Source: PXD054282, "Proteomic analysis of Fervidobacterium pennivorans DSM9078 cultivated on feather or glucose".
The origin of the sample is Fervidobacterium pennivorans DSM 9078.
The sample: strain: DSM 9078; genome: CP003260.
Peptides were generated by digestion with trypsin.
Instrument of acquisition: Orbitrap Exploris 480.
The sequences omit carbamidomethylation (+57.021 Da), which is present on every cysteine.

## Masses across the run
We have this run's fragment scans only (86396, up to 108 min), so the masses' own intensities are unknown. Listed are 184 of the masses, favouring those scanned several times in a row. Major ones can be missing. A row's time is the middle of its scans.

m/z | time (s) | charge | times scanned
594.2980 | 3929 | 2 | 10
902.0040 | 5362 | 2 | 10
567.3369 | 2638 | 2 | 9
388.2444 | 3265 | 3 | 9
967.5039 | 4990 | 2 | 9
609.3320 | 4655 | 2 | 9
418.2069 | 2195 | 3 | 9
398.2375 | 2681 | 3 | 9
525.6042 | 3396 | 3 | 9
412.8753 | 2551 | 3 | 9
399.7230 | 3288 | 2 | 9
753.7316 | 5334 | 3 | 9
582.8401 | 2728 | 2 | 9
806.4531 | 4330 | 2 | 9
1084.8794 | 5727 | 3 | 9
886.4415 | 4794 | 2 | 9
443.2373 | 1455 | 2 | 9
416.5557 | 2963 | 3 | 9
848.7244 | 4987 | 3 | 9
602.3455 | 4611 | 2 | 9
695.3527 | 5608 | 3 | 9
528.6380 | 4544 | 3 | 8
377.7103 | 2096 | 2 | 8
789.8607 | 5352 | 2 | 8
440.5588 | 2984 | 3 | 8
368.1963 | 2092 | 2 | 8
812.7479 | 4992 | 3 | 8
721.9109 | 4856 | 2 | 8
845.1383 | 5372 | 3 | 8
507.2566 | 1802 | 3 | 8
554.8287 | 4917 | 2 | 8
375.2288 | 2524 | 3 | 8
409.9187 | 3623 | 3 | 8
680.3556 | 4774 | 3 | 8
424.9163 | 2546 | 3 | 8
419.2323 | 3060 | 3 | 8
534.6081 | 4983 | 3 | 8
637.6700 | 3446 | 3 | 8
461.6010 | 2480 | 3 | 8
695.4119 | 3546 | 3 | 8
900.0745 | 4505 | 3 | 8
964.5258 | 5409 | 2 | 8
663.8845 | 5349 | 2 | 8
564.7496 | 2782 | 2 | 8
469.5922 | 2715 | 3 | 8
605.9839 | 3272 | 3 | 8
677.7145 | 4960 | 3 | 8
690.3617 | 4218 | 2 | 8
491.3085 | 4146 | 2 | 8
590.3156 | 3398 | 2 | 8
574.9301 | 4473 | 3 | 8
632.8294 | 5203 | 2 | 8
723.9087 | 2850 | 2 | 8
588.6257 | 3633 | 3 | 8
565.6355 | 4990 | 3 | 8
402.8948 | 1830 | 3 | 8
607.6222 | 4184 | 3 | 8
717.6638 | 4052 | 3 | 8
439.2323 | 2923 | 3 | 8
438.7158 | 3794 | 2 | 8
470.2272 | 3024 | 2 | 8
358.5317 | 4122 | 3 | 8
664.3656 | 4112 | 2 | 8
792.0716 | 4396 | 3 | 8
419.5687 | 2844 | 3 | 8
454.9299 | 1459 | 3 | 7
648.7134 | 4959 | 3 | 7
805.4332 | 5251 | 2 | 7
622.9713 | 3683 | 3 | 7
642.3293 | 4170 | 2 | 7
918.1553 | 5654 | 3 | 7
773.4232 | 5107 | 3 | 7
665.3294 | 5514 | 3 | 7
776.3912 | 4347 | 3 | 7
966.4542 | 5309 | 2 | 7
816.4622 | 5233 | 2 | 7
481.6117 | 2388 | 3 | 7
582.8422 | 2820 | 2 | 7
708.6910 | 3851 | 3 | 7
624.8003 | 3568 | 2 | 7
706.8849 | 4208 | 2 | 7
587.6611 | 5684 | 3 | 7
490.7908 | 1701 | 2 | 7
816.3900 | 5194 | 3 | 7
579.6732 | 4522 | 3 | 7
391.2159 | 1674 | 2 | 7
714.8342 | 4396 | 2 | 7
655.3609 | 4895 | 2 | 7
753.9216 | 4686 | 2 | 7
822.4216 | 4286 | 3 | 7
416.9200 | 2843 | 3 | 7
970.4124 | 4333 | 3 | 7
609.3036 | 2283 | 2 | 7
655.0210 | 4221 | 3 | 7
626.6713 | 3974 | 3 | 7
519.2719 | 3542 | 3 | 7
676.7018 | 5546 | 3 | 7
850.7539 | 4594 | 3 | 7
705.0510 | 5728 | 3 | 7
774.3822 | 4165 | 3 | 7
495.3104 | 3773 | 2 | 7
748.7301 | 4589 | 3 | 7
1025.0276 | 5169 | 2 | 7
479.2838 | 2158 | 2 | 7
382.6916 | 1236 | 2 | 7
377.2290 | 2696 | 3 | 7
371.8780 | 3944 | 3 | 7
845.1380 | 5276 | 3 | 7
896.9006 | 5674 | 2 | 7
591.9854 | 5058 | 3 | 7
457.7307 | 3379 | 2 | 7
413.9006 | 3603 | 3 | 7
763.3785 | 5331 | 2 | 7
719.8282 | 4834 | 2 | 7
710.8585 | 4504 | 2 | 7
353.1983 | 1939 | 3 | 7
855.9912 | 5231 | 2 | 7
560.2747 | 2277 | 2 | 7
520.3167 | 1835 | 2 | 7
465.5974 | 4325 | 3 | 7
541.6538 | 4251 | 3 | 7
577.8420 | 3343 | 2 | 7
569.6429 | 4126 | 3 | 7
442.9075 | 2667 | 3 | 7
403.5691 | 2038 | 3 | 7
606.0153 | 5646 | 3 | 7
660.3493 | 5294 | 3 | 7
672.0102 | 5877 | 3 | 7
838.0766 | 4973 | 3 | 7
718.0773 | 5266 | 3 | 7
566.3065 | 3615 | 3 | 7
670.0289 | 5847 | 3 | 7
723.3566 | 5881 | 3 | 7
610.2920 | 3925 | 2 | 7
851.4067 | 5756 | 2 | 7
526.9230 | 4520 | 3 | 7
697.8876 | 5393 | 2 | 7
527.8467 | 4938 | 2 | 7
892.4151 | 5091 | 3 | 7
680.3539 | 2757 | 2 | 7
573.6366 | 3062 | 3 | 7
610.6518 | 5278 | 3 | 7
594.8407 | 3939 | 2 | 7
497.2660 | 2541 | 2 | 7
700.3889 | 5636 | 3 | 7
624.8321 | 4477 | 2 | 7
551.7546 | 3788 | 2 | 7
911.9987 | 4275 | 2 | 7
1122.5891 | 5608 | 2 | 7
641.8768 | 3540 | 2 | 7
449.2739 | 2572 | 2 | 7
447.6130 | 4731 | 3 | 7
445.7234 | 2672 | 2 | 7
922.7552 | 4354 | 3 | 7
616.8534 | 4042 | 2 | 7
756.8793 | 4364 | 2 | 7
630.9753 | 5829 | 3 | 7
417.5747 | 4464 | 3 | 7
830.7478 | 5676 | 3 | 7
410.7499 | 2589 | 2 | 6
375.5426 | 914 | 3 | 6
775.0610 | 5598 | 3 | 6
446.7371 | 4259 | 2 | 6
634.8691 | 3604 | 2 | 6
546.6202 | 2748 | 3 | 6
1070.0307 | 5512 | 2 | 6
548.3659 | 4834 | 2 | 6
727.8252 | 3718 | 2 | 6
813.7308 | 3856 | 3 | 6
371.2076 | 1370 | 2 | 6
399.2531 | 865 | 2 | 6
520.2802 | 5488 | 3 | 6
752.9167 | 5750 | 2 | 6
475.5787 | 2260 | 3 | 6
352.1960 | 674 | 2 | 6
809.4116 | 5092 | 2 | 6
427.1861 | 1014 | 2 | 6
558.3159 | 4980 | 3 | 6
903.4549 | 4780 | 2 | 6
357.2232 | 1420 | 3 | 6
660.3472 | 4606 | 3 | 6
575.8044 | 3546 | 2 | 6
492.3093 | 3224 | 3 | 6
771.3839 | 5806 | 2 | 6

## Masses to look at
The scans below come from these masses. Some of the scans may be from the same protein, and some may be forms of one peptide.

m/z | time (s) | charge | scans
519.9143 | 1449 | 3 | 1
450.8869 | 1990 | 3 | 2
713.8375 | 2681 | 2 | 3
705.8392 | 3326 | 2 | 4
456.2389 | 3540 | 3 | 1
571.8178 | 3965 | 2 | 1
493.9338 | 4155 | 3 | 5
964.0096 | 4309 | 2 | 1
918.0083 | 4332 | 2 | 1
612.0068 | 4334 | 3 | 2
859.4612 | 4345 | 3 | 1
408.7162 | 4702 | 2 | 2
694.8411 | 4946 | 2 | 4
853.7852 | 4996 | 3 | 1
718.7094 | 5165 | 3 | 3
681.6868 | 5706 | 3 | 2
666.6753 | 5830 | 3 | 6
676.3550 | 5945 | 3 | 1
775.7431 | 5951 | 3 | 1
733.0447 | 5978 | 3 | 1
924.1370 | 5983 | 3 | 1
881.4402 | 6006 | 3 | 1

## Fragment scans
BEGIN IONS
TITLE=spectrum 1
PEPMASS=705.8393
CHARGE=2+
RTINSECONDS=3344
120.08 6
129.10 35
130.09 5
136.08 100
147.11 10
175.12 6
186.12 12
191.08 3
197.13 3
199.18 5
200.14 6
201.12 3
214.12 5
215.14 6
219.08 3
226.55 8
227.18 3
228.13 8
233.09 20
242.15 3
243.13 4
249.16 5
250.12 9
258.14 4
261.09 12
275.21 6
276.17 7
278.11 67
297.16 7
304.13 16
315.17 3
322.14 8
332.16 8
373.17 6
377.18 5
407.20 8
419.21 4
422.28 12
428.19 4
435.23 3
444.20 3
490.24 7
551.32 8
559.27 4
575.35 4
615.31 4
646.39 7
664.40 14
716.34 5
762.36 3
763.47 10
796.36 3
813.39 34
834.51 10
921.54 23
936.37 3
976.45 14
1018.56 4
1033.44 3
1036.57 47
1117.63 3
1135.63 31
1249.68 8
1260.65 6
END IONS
Potential peptides:
1. GTYIYPPEPSMR, 0.99
Peak identities:
Y immonium: 136.08
y1: 175.12
b3-18: 304.13
b3: 322.14
y7^2: 407.20
b4: 435.23
y4: 490.24
y6: 716.34
y7-17: 796.36
y7: 813.39
y8: 976.45

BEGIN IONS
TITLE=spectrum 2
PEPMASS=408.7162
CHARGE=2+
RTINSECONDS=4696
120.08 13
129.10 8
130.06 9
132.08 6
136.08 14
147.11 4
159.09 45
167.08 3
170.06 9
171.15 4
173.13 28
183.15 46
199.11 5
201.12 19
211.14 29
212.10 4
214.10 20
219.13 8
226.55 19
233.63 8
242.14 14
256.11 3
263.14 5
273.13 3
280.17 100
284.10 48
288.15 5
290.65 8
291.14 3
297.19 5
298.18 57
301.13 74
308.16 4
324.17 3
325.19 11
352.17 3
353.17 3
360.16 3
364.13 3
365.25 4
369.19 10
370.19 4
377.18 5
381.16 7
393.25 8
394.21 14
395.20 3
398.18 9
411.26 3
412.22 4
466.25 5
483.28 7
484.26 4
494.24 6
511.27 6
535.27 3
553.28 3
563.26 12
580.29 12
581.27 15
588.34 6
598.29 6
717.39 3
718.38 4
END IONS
Potential peptides:
1. WNPISIS, 0.90
Peak identities:
W immonium: 159.09
y2-18: 201.12
y2: 219.13
a2: 273.13
int(PIS-18): 280.17
b2-17: 284.10
y3-18: 288.15
int(PIS): 298.18
b2: 301.13
int(NPI): 325.19
a3: 370.19
b3-17: 381.16
b3: 398.18
int(PISI): 411.26
int(NPIS): 412.22
b4-17: 494.24
b4: 511.27
b5-18: 580.29
b5-17: 581.27
b5: 598.29

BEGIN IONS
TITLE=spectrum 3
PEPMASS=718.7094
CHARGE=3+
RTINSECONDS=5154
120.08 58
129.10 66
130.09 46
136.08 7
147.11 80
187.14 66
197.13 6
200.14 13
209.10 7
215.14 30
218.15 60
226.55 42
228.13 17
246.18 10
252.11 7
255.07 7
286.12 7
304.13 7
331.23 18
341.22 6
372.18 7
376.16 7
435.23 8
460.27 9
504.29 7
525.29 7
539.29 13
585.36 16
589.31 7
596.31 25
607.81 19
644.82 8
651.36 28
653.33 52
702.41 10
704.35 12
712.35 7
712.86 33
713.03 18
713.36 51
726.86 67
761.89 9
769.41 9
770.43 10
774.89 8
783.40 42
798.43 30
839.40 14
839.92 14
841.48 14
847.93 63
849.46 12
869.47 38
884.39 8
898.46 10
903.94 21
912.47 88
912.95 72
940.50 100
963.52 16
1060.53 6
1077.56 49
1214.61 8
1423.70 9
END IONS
Potential peptides:
1. RLSFFFAAHNNFLEEIAK, 0.99
Peak identities:
F immonium: 120.08
y1-18: 129.10
y1-17: 130.09
y1: 147.11
y2-18: 200.14
int(AH): 209.10
y2: 218.15
int(HN): 252.11
y3: 331.23
int(LEE): 372.18
int(NNF): 376.16
b7^2: 435.23
y4: 460.27
b4: 504.29
b9^2: 539.29
y5: 589.31
b10^2: 596.31
y10^2: 607.81
b11-17^2: 644.82
b5: 651.36
b11^2: 653.33
p-17^3: 713.03
b12^2: 726.86
b13-17^2: 774.89
b13^2: 783.40
b6: 798.43
b14-17^2: 839.40
b14^2: 847.93
y7: 849.46
b7: 869.47
b15-17^2: 903.94
b8: 940.50
y8: 963.52
b9-17: 1060.53
b9: 1077.56
y10: 1214.61

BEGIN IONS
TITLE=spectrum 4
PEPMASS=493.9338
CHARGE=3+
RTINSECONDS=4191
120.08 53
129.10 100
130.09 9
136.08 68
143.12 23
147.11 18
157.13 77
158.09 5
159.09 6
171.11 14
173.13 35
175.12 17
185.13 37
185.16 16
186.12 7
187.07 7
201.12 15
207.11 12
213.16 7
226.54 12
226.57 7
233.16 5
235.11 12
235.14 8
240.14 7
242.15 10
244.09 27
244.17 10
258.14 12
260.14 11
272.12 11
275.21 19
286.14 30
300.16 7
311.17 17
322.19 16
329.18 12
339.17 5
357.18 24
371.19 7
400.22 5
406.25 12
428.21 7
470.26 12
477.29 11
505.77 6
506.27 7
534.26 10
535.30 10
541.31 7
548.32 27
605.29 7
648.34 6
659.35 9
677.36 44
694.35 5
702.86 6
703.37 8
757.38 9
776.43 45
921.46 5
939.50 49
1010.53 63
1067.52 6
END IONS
Potential peptides:
1. LADGIAYVEAAMKK, 0.99
Peak identities:
y1-18: 129.10
y1-17: 130.09
Y immonium: 136.08
int(GI-28): 143.12
y1: 147.11
a2: 157.13
int(GI): 171.11
b2: 185.13
int(AD): 187.07
int(AY-28): 207.11
int(AY): 235.11
int(GIA): 242.15
int(ADG): 244.09
int(MK): 260.14
int(EAA): 272.12
y2: 275.21
int(DGI): 286.14
b3: 300.16
a4: 329.18
b4-18: 339.17
b4: 357.18
int(VEAA): 371.19
y3: 406.25
b5: 470.26
y4: 477.29
y9^2: 505.77
y9^2+i: 506.27
y5: 548.32
y12^2: 648.34
y6-18: 659.35
y6: 677.36
y7: 776.43
y8: 939.50
y9: 1010.53

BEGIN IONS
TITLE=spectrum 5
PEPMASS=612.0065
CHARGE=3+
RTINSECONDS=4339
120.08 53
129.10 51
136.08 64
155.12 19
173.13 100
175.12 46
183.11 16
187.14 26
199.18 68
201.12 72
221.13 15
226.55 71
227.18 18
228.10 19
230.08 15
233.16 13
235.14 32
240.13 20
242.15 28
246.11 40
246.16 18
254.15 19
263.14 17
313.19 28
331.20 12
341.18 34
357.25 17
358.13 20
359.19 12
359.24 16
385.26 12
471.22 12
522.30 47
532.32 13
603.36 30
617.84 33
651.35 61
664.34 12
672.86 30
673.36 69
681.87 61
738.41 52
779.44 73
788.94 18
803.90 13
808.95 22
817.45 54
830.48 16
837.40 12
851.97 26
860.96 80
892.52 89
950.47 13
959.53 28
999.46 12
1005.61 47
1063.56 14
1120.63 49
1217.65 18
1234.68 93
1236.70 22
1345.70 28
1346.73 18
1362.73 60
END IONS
Potential peptides:
1. LSGTIQNDILKEYIAR, 0.99
Peak identities:
Y immonium: 136.08
a2: 173.13
y1: 175.12
b2-18: 183.11
int(IL-28): 199.18
b2: 201.12
int(IL): 227.18
int(SGT-18): 228.10
int(ND): 230.08
b3-18: 240.13
int(IQ): 242.15
int(SGT): 246.11
y2: 246.16
a4: 331.20
b4-18: 341.18
int(QND): 358.13
b4: 359.19
y3: 359.24
int(IQND): 471.22
y4: 522.30
y10^2: 617.84
y5: 651.35
y11-18^2: 672.86
y11-17^2: 673.36
y11^2: 681.87
y12^2: 738.41
y6: 779.44
y13^2: 788.94
y14^2: 817.45
y15-18^2: 851.97
y15^2: 860.96
y7: 892.52
y8: 1005.61
y9: 1120.63
y10-17: 1217.65
y10: 1234.68
y11-17: 1345.70
y11: 1362.73

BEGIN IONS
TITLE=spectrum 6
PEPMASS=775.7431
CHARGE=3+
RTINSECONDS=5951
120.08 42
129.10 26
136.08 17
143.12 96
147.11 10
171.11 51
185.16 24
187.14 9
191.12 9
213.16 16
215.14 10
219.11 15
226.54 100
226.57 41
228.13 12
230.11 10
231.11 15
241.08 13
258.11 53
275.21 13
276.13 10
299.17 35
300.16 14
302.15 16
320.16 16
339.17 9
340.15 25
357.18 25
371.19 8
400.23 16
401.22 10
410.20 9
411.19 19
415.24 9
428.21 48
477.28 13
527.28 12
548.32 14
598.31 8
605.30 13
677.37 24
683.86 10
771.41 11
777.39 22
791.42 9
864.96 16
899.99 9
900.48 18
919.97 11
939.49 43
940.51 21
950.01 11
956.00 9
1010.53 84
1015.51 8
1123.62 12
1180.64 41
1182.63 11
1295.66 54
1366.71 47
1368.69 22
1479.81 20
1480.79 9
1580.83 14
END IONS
Relative to scan 4, this peptide measures about 845.43 Da heavier. Shared peaks include that scan's y1, y2, y4, y5, y6, y8 and y9.
Potential peptides:
1. AVQEVAFTLADGIAYVEAAMKK, 0.99
Peak identities:
F immonium: 120.08
y1-18: 129.10
Y immonium: 136.08
a2: 143.12
y1: 147.11
b2: 171.11
int(TL-28): 187.14
int(AF-28): 191.12
int(TL): 215.14
int(AF): 219.11
int(VQ): 228.13
int(QE-28): 230.11
int(QE): 258.11
y2: 275.21
b3: 299.17
int(AFT-18): 302.15
int(AFT): 320.16
int(VQE-18): 339.17
int(VQE): 357.18
int(VEAA): 371.19
b4-18: 410.20
b4-17: 411.19
b4: 428.21
y4: 477.28
b5: 527.28
y5: 548.32
b6: 598.31
y6: 677.37
y13^2: 683.86
y17^2: 899.99
y8: 939.49
y18-18^2: 940.51
y9: 1010.53
y10: 1123.62
y11: 1180.64
y12: 1295.66
y13: 1366.71
y15: 1580.83

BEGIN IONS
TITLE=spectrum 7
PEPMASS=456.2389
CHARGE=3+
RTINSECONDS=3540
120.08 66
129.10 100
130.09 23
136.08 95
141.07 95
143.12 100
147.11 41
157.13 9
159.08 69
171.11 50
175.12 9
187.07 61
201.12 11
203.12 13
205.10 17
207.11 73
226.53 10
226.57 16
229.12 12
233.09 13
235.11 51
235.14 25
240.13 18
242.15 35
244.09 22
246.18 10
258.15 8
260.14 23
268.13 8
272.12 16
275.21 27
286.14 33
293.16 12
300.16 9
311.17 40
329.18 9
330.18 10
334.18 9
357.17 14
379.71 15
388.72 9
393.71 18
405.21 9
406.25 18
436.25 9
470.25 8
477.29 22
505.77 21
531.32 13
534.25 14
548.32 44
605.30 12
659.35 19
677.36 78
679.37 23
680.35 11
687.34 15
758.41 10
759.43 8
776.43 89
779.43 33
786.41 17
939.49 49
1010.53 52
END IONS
Relative to scan 4, the neutral mass is about 113.08 Da lighter. Shared peaks include that scan's y3, y4, y5, y6, y7, y8, y9 and y9^2. Shifted by that mass: that scan's b3 to 187.07 (b2 here), b4 to 244.09 (b3 here), b5 to 357.17 (b4 here).
Potential peptides:
1. ADGIAYVEAAMKK, 0.99
Peak identities:
y1-18: 129.10
y1-17: 130.09
Y immonium: 136.08
int(GI-28): 143.12
y1: 147.11
a2: 159.08
int(GI): 171.11
b2: 187.07
int(VE-28): 201.12
int(AY-28): 207.11
int(VE): 229.12
int(AY): 235.11
int(GIA): 242.15
b3: 244.09
int(MK): 260.14
int(EAA): 272.12
y2: 275.21
int(DGI): 286.14
int(VEA): 300.16
a4: 329.18
y6-18^2: 330.18
int(AYV): 334.18
b4: 357.17
y7-18^2: 379.71
y7^2: 388.72
int(GIAY): 405.21
y3: 406.25
y8^2: 470.25
y4: 477.29
y9^2: 505.77
y5: 548.32
y6-18: 659.35
y6: 677.36
y7-18: 758.41
y7: 776.43
y8: 939.49
y9: 1010.53

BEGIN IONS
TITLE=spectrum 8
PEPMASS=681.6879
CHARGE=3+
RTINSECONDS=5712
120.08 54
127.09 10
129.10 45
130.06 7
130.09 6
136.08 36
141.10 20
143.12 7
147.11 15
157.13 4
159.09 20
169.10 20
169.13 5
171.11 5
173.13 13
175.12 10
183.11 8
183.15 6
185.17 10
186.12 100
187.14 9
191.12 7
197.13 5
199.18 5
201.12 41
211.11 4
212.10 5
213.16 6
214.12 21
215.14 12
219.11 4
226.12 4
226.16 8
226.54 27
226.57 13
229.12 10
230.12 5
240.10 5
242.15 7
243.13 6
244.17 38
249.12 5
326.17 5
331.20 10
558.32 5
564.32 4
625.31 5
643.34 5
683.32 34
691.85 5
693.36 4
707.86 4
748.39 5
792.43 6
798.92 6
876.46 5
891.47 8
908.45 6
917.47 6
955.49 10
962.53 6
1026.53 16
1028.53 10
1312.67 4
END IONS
Potential peptides:
1. EVAFTLADGIAYVEAAM[+15.9949]KK, 0.99
Peak identities:
F immonium: 120.08
y1-18: 129.10
y1-17: 130.09
Y immonium: 136.08
y1: 147.11
a2: 201.12
b2-18: 211.11
b2: 229.12
int(GIA): 242.15
y5: 564.32
b6-18: 643.34
y13^2: 691.85
y6: 693.36
y14^2: 748.39
y7: 792.43
y15^2: 798.92
y8: 955.49
y9-64: 962.53
y9: 1026.53

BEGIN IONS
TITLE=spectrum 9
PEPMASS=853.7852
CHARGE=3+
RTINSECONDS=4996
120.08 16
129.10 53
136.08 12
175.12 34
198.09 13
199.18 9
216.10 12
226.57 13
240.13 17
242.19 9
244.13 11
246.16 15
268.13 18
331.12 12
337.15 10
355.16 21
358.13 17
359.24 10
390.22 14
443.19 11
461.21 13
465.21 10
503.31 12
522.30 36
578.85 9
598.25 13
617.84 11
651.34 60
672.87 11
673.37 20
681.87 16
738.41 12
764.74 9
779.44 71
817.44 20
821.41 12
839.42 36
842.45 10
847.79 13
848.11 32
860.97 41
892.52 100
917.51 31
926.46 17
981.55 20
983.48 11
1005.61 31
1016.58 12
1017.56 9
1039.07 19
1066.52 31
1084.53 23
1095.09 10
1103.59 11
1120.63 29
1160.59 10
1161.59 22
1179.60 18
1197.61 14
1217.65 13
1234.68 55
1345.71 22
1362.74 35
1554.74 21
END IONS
Compared with scan 5, the neutral mass is about 725.34 Da heavier. The peaks in common include scan 5's y9, y10, y10^2, y11, y11^2, y12^2, y14^2 and y15^2. Shifted by that mass: scan 5's b2 to 926.46 (b9 here), b4 to 1084.53 (b11 here).
Potential peptides:
1. [-17.0265]-QGVSQDKLSGTIQNDILKEYIAR, 0.99
Peak identities:
Y immonium: 136.08
y1: 175.12
int(SQ-18): 198.09
int(SQ): 216.10
a3: 240.13
int(KL): 242.19
int(DK): 244.13
y2: 246.16
b3: 268.13
int(SQD): 331.12
b4-18: 337.15
b4: 355.16
int(QND): 358.13
y3: 359.24
y6^2: 390.22
b5-18: 465.21
y8^2: 503.31
y4: 522.30
b6: 598.25
y10^2: 617.84
y5: 651.34
y11-18^2: 672.87
y11-17^2: 673.37
y11^2: 681.87
y12^2: 738.41
y20^3: 764.74
y6: 779.44
y14^2: 817.44
b8-18: 821.41
b8: 839.42
p-18^3: 847.79
p-17^3: 848.11
y15^2: 860.97
y7: 892.52
y16^2: 917.51
b9: 926.46
y17^2: 981.55
b10: 983.48
y8: 1005.61
y18^2: 1039.07
b11-18: 1066.52
b11: 1084.53
y9: 1120.63
b12-18: 1179.60
b12: 1197.61
y10-17: 1217.65
y10: 1234.68
y11-17: 1345.71
y11: 1362.74
b15: 1554.74

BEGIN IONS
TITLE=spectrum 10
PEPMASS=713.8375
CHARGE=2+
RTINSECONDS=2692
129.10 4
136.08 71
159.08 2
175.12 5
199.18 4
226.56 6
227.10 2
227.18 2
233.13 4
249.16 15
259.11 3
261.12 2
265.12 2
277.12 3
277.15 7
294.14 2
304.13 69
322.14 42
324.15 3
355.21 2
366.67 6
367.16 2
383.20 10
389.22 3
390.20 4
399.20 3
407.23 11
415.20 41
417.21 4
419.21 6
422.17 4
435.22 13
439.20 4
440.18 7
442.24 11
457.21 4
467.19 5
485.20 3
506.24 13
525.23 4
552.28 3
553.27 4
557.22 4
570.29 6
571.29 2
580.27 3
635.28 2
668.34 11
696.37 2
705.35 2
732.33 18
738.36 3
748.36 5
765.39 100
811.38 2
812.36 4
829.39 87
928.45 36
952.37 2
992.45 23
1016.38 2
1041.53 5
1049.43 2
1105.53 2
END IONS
Compared with scan 1, this peptide measures about 16.00 Da heavier. The peaks in common include scan 1's b3, b4 and y1. Moved by the same mass, divided by the ion's charge: that scan's y4 to 506.24, y6 to 732.33, y7 to 829.39, y7^2 to 415.20, y8 to 992.45.
Potential peptides:
1. GTYIYPPEPSM[+15.9949]R, 0.98
Peak identities:
Y immonium: 136.08
b2: 159.08
y1: 175.12
int(PE): 227.10
int(YP-28): 233.13
int(YI-28): 249.16
int(YP): 261.12
int(TY): 265.12
int(YI): 277.15
a3: 294.14
b3-18: 304.13
b3: 322.14
int(PPE): 324.15
y6^2: 366.67
y7-64^2: 383.20
a4: 407.23
y7^2: 415.20
b4-18: 417.21
b4: 435.22
y4-64: 442.24
y4: 506.24
y9^2: 553.27
b5-18: 580.27
y5: 635.28
y6-64: 668.34
y6: 732.33
y7-64: 765.39
y7-18: 811.38
y7-17: 812.36
y7: 829.39
y8-64: 928.45
y8: 992.45
y9-64: 1041.53

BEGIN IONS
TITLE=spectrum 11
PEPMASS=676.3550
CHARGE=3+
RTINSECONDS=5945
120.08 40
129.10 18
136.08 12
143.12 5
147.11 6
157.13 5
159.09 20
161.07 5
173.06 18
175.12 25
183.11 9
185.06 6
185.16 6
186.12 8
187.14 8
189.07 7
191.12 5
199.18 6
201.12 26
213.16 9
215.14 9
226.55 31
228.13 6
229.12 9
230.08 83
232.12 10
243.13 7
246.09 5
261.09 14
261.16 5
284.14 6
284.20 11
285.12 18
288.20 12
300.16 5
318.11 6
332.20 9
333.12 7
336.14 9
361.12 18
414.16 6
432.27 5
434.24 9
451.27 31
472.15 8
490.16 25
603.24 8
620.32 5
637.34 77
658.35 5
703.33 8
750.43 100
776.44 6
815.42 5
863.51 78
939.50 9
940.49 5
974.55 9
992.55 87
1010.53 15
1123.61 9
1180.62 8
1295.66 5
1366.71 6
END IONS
Against scan 8, the neutral mass is about 16.00 Da lighter. The peaks in common include that scan's b2 and y1. Shifted by that mass: scan 8's y7 to 776.44, y8 to 939.50, y9 to 1010.53.
Potential peptides:
1. EVAFTLADGIAYVEAAMKK, 0.95
Peak identities:
F immonium: 120.08
y1-18: 129.10
Y immonium: 136.08
y1: 147.11
a2: 201.12
b2: 229.12
b3: 300.16
y7: 776.44
y8: 939.50
y18-18^2: 940.49
y9: 1010.53
y10: 1123.61
y11: 1180.62
y12: 1295.66
y13: 1366.71

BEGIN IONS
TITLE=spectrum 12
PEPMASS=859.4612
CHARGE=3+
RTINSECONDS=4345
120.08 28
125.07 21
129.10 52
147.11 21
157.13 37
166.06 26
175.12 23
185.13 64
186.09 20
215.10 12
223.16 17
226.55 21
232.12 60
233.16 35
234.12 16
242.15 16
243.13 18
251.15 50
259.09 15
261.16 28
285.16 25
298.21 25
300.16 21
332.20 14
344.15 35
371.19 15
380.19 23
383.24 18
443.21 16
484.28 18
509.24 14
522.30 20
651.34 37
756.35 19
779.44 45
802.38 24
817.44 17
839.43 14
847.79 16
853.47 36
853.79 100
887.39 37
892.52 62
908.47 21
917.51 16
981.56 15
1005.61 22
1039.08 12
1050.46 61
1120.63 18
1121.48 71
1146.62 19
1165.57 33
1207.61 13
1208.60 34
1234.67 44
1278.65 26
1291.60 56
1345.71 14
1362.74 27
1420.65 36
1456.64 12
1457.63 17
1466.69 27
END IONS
Relative to scan 9, this peptide measures about 17.03 Da heavier. The peaks in common include scan 9's y7, y8, y9, y11, y14^2, y16^2, y17^2 and y18^2. Moved by the same mass: scan 9's b3 to 285.16.
Potential peptides:
1. QGVSQDKLSGTIQNDILKEYIAR, 0.99
Peak identities:
y1: 175.12
b2: 186.09
b3: 285.16
y4: 522.30
y5: 651.34
y6: 779.44
y14^2: 817.44
b8-17: 839.43
p-17^3: 853.79
y7: 892.52
y16^2: 917.51
y17^2: 981.56
y8: 1005.61
y18^2: 1039.08
y9: 1120.63
y20^2: 1146.62
y11-17: 1345.71
y11: 1362.74

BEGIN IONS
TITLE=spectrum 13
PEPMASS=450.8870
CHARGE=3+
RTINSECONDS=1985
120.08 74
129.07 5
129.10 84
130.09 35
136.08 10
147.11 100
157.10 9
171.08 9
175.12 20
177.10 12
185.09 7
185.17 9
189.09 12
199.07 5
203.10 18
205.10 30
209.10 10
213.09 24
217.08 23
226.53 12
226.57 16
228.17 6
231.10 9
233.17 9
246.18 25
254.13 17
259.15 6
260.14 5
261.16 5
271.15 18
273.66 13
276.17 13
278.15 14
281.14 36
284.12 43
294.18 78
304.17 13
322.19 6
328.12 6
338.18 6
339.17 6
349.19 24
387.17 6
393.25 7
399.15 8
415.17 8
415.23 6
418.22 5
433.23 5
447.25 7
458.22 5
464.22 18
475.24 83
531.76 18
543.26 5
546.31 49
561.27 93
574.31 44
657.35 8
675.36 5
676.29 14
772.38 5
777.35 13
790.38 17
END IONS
Potential peptides:
1. NRFGVTDPDAMK, 0.99
Peak identities:
F immonium: 120.08
y1-18: 129.10
y1-17: 130.09
y1: 147.11
int(GV): 157.10
int(FG-28): 177.10
int(DP-28): 185.09
int(TD-28): 189.09
int(TD-18): 199.07
int(FG): 205.10
int(DP): 213.09
int(TD): 217.08
b2-17: 254.13
y2-18: 260.14
b2: 271.15
y2: 278.15
y5^2: 281.14
int(PDA): 284.12
int(FGV): 304.17
int(DPD): 328.12
b6^2: 338.18
y3: 349.19
int(DPDA): 399.15
int(PDAM): 415.17
b3: 418.22
b4-17: 458.22
y4: 464.22
b4: 475.24
y5-18: 543.26
a5: 546.31
y5: 561.27
b5: 574.31
b6-18: 657.35
b6: 675.36
y6: 676.29
b7-18: 772.38
y7: 777.35
b7: 790.38

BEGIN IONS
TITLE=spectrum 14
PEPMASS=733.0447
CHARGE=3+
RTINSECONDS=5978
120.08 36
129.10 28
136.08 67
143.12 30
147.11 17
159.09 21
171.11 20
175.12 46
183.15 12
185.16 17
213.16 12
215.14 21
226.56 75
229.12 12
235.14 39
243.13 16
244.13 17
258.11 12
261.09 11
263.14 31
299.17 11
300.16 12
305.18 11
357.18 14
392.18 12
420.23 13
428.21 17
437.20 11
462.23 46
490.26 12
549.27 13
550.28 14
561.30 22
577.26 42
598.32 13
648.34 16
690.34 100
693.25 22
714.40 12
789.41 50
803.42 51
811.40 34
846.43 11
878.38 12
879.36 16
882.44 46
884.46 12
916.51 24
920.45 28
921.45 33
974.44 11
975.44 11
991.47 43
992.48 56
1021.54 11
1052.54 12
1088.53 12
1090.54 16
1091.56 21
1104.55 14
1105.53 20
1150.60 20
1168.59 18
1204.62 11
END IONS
Against scan 6, this peptide measures about 128.10 Da lighter. The peaks in common include scan 6's b2, b3, b4, b6 and y1. Moved by the same mass: that scan's y5 to 420.23 (y4 here), y6 to 549.27 (y5 here), y8 to 811.40 (y7 here), y9 to 882.44 (y8 here), y11 to 1052.54 (y10 here).
Potential peptides:
1. AVQEVAFTLADGIAYVEAAMK, 0.99
Peak identities:
F immonium: 120.08
y1-18: 129.10
Y immonium: 136.08
a2: 143.12
y1: 147.11
b2: 171.11
b3: 299.17
int(EVA): 300.16
int(VQE): 357.18
int(YVE): 392.18
y4: 420.23
b4: 428.21
y5: 549.27
b6: 598.32
y6: 648.34
y7: 811.40
b8: 846.43
y8: 882.44
y10: 1052.54

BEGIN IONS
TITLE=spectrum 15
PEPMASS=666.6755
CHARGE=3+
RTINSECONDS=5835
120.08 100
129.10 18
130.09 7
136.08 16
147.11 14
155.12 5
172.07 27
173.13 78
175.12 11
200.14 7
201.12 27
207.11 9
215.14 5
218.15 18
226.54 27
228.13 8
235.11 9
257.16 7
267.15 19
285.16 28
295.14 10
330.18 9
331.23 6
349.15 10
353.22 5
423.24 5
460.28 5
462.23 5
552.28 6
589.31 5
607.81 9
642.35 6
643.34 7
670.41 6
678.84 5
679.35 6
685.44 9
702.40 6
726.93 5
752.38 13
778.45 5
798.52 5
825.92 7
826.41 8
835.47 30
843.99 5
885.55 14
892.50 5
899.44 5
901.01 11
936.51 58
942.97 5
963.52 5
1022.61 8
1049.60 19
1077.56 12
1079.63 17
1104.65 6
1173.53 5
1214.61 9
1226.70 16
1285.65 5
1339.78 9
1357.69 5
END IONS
Against scan 3, this peptide measures about 156.10 Da lighter. Shared peaks include that scan's y1, y2, y3, y4, y5, y8, y10 and y10^2.
Potential peptides:
1. LSFFFAAHNNFLEEIAK, 0.99
Peak identities:
F immonium: 120.08
y1-18: 129.10
y1-17: 130.09
y1: 147.11
a2: 173.13
y2-18: 200.14
b2: 201.12
int(SF-28): 207.11
y2: 218.15
int(SF): 235.11
int(FF-28): 267.15
int(FF): 295.14
b3-18: 330.18
y3: 331.23
y4: 460.28
y5: 589.31
y10^2: 607.81
y11^2: 643.34
y12^2: 678.84
y12^2+i: 679.35
y6: 702.40
y13^2: 752.38
y14^2: 825.92
y15^2: 899.44
y16^2: 942.97
y8: 963.52
y9: 1077.56
y10: 1214.61
y11: 1285.65
Probably mixed in: GNLLTGIIEFTR [z=2] - b2 172.07, y1 175.12, b3 285.16, y4 552.28, y7 835.47, y8 936.51, y9 1049.60

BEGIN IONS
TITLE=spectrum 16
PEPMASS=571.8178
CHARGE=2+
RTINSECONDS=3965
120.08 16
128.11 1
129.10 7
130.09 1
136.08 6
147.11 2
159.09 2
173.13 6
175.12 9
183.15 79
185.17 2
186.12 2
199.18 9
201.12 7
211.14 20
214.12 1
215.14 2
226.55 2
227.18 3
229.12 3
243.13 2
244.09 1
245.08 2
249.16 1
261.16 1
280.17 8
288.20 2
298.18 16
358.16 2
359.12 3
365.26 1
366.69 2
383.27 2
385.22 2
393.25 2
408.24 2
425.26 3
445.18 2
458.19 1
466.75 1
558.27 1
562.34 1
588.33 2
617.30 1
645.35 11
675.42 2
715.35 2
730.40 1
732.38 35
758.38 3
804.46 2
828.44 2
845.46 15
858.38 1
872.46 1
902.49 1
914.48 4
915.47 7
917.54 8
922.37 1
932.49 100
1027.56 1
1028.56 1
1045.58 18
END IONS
Potential peptides:
1. PISISGYHIR, 0.99
Peak identities:
Y immonium: 136.08
int(IS-28): 173.13
y1: 175.12
a2: 183.15
int(IS): 201.12
b2: 211.14
b3-18: 280.17
y2: 288.20
b3: 298.18
y6^2: 366.69
b4-18: 393.25
y3-17: 408.24
y3: 425.26
int(SGYH): 445.18
y8^2: 466.75
y4: 588.33
y5: 645.35
y6-17: 715.35
y6: 732.38
y7-17: 828.44
y7: 845.46
y8-18: 914.48
y8-17: 915.47
y8: 932.49
y9-18: 1027.56
y9-17: 1028.56
y9: 1045.58

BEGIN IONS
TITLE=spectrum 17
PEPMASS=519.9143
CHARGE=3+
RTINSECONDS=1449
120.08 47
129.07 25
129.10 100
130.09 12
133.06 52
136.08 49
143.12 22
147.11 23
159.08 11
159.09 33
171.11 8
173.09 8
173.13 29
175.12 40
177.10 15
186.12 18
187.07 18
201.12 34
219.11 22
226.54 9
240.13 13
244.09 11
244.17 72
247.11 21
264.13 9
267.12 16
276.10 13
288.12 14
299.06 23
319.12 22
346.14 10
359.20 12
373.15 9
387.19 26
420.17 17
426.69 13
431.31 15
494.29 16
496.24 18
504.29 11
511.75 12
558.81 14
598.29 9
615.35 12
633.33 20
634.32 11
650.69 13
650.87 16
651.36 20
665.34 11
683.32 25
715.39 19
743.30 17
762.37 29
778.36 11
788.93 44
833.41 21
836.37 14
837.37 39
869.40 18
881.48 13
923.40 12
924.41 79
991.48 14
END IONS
Potential peptides:
1. QYAGFGTAEESNKR, 0.99
Peak identities:
F immonium: 120.08
Y immonium: 136.08
y1: 175.12
a2: 264.13
b3-17: 346.14
y9^2: 496.24
y4: 504.29
y11^2: 598.29
y5: 633.33
y6: 762.37
b8-18: 778.36
y7: 833.41
y9: 991.48

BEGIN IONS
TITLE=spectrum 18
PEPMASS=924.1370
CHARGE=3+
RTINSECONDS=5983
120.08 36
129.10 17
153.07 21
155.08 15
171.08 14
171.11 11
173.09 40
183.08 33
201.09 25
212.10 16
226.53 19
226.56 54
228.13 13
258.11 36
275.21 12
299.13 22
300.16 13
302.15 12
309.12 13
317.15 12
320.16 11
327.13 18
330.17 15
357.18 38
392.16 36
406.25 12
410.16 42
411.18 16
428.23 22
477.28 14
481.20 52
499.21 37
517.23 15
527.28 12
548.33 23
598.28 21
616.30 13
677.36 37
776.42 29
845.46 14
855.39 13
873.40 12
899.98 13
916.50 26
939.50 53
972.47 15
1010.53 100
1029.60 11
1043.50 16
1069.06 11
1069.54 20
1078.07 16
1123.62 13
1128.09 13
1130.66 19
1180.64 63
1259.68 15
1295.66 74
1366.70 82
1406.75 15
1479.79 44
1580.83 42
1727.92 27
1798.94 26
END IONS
Relative to scan 6, this peptide measures about 445.18 Da heavier. Shared peaks include scan 6's y8, y9, y10, y11, y12, y13, y15 and y17^2. Moved by the same mass: scan 6's b2 to 616.30 (b7 here), b4 to 873.40 (b9 here), b5 to 972.47 (b10 here), b6 to 1043.50 (b11 here).
Potential peptides:
1. EAGSTAVQEVAFTLADGIAYVEAAMKK, 0.99
Peak identities:
F immonium: 120.08
y1-18: 129.10
int(AV): 171.11
a2: 173.09
b2-18: 183.08
b2: 201.09
int(VQ): 228.13
b3: 258.11
y2: 275.21
int(EVA): 300.16
int(AFT-18): 302.15
int(AGST): 317.15
int(AFT): 320.16
b4-18: 327.13
int(VQE): 357.18
y3: 406.25
y4: 477.28
b6-18: 499.21
b6: 517.23
y5: 548.33
b7-18: 598.28
b7: 616.30
y6: 677.36
y7: 776.42
b9-18: 855.39
b9: 873.40
y17^2: 899.98
y8: 939.50
b10: 972.47
y9: 1010.53
b11: 1043.50
y20-18^2: 1069.06
y20-17^2: 1069.54
y20^2: 1078.07
y10: 1123.62
y11: 1180.64
y12: 1295.66
y13: 1366.70
y14: 1479.79
y15: 1580.83
y16: 1727.92
y17: 1798.94

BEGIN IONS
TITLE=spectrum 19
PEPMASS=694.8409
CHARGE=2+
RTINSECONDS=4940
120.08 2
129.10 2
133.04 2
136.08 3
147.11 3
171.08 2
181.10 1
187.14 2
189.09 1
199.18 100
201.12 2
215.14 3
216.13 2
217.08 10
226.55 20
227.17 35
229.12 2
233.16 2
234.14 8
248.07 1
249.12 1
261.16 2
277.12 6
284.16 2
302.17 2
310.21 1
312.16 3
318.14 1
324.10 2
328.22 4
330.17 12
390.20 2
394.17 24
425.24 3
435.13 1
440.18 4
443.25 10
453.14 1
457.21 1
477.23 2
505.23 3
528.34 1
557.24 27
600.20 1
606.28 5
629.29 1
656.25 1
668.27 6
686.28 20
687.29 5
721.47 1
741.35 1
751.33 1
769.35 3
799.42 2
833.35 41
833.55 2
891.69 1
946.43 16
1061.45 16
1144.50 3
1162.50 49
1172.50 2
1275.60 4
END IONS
Potential peptides:
1. LITDIFEYCSK, 0.99
Peak identities:
F immonium: 120.08
y1-18: 129.10
C(cam) immonium: 133.04
Y immonium: 136.08
y1: 147.11
int(IT-28): 187.14
int(TD-28): 189.09
a2: 199.18
int(DI-28): 201.12
int(IT): 215.14
y2-18: 216.13
int(TD): 217.08
b2: 227.17
int(DI): 229.12
int(IF-28): 233.16
y2: 234.14
int(CS): 248.07
int(FE-28): 249.12
int(IF): 261.16
int(FE): 277.12
b3-18: 310.21
int(ITD-18): 312.16
int(YC): 324.10
b3: 328.22
int(ITD): 330.17
int(IFE): 390.20
y3: 394.17
b4-18: 425.24
int(EYC-18): 435.13
int(FEY): 440.18
b4: 443.25
int(EYC): 453.14
int(TDIF): 477.23
int(DIFE): 505.23
y4: 557.24
y10-18^2: 629.29
y5-18: 668.27
y5: 686.28
y6: 833.35
y7: 946.43
y8: 1061.45
y9-18: 1144.50
y9: 1162.50
y10: 1275.60

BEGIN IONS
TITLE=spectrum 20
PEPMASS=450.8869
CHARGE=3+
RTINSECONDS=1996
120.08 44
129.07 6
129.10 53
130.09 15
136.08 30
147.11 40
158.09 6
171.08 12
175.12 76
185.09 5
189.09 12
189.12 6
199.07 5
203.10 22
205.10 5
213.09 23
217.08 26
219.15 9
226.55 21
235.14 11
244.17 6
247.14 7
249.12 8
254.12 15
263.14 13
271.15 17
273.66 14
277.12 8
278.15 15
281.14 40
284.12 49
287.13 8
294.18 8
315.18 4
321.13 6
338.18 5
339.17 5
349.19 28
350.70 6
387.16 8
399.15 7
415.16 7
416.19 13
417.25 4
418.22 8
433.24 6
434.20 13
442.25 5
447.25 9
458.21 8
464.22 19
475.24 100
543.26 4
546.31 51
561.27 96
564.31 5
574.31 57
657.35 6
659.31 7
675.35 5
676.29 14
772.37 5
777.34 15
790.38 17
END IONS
The same precursor as scan 13 and at about the same time. The peaks in common include scan 13's y1, y2, y3, y4, y5, y5^2, y6 and y7.
Potential peptides:
1. NRFGVTDPDAMK, 0.99
Peak identities:
F immonium: 120.08
y1-18: 129.10
y1-17: 130.09
y1: 147.11
int(DP-28): 185.09
int(TD-28): 189.09
int(TD-18): 199.07
int(FG): 205.10
int(DP): 213.09
int(TD): 217.08
b2-17: 254.12
b2: 271.15
y2: 278.15
y5^2: 281.14
int(PDA): 284.12
b6^2: 338.18
y3: 349.19
int(DPDA): 399.15
int(PDAM): 415.16
b3: 418.22
a4: 447.25
b4-17: 458.21
y4: 464.22
b4: 475.24
y5-18: 543.26
a5: 546.31
y5: 561.27
b5: 574.31
b6-18: 657.35
b6: 675.35
y6: 676.29
b7-18: 772.37
y7: 777.34
b7: 790.38

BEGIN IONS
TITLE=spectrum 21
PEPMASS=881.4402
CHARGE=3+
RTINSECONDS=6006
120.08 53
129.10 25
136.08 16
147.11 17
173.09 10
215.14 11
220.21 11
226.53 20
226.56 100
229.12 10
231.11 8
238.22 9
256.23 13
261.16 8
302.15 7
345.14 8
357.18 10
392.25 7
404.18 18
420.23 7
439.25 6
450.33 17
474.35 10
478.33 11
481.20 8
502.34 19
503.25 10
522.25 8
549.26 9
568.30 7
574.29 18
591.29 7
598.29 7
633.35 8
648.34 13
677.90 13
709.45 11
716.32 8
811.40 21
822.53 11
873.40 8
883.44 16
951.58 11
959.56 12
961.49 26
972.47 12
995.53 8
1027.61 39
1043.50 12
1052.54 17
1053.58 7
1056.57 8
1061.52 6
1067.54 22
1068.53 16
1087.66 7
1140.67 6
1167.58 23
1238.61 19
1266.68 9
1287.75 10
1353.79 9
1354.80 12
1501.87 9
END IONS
Relative to scan 18, the neutral mass is about 128.09 Da lighter. Recurring here: that scan's b9, b10 and b11. Moved by the same mass: scan 18's y2 to 147.11 (y1 here), y6 to 549.26 (y5 here), y7 to 648.34 (y6 here), y8 to 811.40 (y7 here), y10 to 995.53 (y9 here).
Potential peptides:
1. EAGSTAVQEVAFTLADGIAYVEAAMK, 0.99
Peak identities:
F immonium: 120.08
y1-18: 129.10
Y immonium: 136.08
y1: 147.11
a2: 173.09
b4: 345.14
int(VQE): 357.18
y4: 420.23
y5: 549.26
b7-18: 598.29
y6: 648.34
y7: 811.40
b9: 873.40
b10: 972.47
y9: 995.53
b11: 1043.50
y10: 1052.54
y11: 1167.58
y12: 1238.61

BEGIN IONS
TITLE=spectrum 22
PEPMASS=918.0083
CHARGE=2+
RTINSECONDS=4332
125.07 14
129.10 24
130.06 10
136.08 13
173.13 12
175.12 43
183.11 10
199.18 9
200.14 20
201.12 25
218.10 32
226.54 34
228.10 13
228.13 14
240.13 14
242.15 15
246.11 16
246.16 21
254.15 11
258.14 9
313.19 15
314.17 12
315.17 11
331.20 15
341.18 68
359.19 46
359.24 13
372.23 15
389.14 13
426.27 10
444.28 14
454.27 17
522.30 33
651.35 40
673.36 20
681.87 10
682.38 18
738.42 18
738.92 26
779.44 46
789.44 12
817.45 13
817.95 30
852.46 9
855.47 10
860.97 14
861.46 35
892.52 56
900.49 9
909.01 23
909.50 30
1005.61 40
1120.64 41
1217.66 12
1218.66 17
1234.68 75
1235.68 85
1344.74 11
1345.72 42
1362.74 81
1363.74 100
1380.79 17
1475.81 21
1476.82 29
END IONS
Potential peptides:
1. LSGTIQNDILKEYIAR with an M+1 precursor, 0.99
Peak identities:
Y immonium: 136.08
a2: 173.13
y1: 175.12
b2-18: 183.11
b2: 201.12
int(SGT-18): 228.10
b3-18: 240.13
int(IQ): 242.15
int(SGT): 246.11
y2: 246.16
b3: 258.14
a4: 331.20
b4-18: 341.18
b4: 359.19
y3: 359.24
b5-18: 454.27
y4: 522.30
y5: 651.35
y11-17^2: 673.36
y11^2: 681.87
y11^2+i: 682.38
y12^2: 738.42
y12^2+i: 738.92
y6: 779.44
y14^2: 817.45
y14^2+i: 817.95
y15-17^2: 852.46
y15^2: 860.97
y15^2+i: 861.46
y7: 892.52
p-17^2: 909.01
p-17^2+i: 909.50
y8: 1005.61
y9: 1120.64
y10-17: 1217.66
y10-17+i: 1218.66
y10: 1234.68
y10+i: 1235.68
y11-18: 1344.74
y11-17: 1345.72
y11: 1362.74
y11+i: 1363.74
y12: 1475.81
y12+i: 1476.82

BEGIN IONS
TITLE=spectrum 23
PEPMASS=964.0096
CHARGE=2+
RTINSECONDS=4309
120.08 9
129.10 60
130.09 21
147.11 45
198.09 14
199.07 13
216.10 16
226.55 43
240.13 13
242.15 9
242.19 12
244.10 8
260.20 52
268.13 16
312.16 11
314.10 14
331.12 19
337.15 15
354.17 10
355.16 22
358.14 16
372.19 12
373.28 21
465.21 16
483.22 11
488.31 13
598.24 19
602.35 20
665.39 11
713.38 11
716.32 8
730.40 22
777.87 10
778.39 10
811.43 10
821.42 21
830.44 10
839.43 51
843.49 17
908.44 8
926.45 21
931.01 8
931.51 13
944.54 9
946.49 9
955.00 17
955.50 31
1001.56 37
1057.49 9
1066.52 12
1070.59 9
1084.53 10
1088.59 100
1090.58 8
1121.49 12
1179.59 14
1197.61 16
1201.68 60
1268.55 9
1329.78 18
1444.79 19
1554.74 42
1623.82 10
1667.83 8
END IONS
Compared with scan 9, the neutral mass is about 632.33 Da lighter. Recurring here: that scan's b3, b4, b6, b8, b9, b11, b12 and b15. Shifted by that mass: scan 9's y6 to 147.11 (y1 here), y7 to 260.20 (y2 here), y8 to 373.28 (y3 here), y9 to 488.31 (y4 here), y10 to 602.35 (y5 here).
Potential peptides:
1. [-17.0265]-QGVSQDKLSGTIQNDILK, 0.99
Peak identities:
y1-18: 129.10
y1-17: 130.09
y1: 147.11
int(SQ-18): 198.09
int(SQ): 216.10
a3: 240.13
int(IQ): 242.15
y2-18: 242.19
y2: 260.20
b3: 268.13
int(SQD): 331.12
b4-18: 337.15
b4: 355.16
int(QND): 358.14
int(QDK): 372.19
y3: 373.28
b5-18: 465.21
b5: 483.22
y4: 488.31
b6: 598.24
y5: 602.35
y12^2: 665.39
y6-17: 713.38
y6: 730.40
b15^2: 777.87
a8: 811.43
b8-18: 821.42
y15^2: 830.44
b8: 839.43
y7: 843.49
b9-18: 908.44
b9: 926.45
y8: 944.54
p-18^2: 955.00
p-17^2: 955.50
y9: 1001.56
b11-18: 1066.52
y10-18: 1070.59
b11: 1084.53
y10: 1088.59
b12-18: 1179.59
b12: 1197.61
y11: 1201.68
y12: 1329.78
y13: 1444.79
b15: 1554.74
b16: 1667.83

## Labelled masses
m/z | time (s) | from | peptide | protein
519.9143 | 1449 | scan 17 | QYAGFGTAEESNKR | methylmalonyl-CoA mutase (H9UEX9)
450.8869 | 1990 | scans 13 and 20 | NRFGVTDPDAMK | methylmalonyl-CoA mutase (H9UEX9)
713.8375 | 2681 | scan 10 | GTYIYPPEPSM[+15.9949]R | methylmalonyl-CoA mutase (H9UEX9)
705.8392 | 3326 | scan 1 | GTYIYPPEPSMR | methylmalonyl-CoA mutase (H9UEX9)
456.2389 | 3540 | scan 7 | ADGIAYVEAAMKK | methylmalonyl-CoA mutase (H9UEX9)
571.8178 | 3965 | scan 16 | PISISGYHIR | methylmalonyl-CoA mutase (H9UEX9)
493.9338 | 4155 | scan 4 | LADGIAYVEAAMKK | methylmalonyl-CoA mutase (H9UEX9)
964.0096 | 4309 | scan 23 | [-17.0265]-QGVSQDKLSGTIQNDILK | methylmalonyl-CoA mutase (H9UEX9)
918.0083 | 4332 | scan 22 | LSGTIQNDILKEYIAR with an M+1 precursor | methylmalonyl-CoA mutase (H9UEX9)
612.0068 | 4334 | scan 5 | LSGTIQNDILKEYIAR | methylmalonyl-CoA mutase (H9UEX9)
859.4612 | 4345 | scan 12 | QGVSQDKLSGTIQNDILKEYIAR | methylmalonyl-CoA mutase (H9UEX9)
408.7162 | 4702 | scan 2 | WNPISIS | methylmalonyl-CoA mutase (H9UEX9)
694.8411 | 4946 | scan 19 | LITDIFEYCSK | methylmalonyl-CoA mutase (H9UEX9)
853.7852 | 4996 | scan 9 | [-17.0265]-QGVSQDKLSGTIQNDILKEYIAR | methylmalonyl-CoA mutase (H9UEX9)
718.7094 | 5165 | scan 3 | RLSFFFAAHNNFLEEIAK | methylmalonyl-CoA mutase (H9UEX9)
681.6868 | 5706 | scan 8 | EVAFTLADGIAYVEAAM[+15.9949]KK | methylmalonyl-CoA mutase (H9UEX9)
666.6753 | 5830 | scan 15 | LSFFFAAHNNFLEEIAK | methylmalonyl-CoA mutase (H9UEX9)
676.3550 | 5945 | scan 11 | EVAFTLADGIAYVEAAMKK | methylmalonyl-CoA mutase (H9UEX9)
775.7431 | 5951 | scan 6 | AVQEVAFTLADGIAYVEAAMKK | methylmalonyl-CoA mutase (H9UEX9)
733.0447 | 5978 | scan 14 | AVQEVAFTLADGIAYVEAAMK | methylmalonyl-CoA mutase (H9UEX9)
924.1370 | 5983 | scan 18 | EAGSTAVQEVAFTLADGIAYVEAAMKK | methylmalonyl-CoA mutase (H9UEX9)
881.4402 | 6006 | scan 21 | EAGSTAVQEVAFTLADGIAYVEAAMK | methylmalonyl-CoA mutase (H9UEX9)

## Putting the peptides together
- Scans 1, 2, 3, 4, 5, 6, 7, 8, 9, 10, 11, 12, 13, 14, 15, 16, 17, 18, 19, 20, 21, 22 and 23: 18 peptides of methylmalonyl-CoA mutase (Ferpe_2025, H9UEX9). These scans cover residues 82-95, 179-224, 229-267, 277-294 and 308-319 of its 554 residues.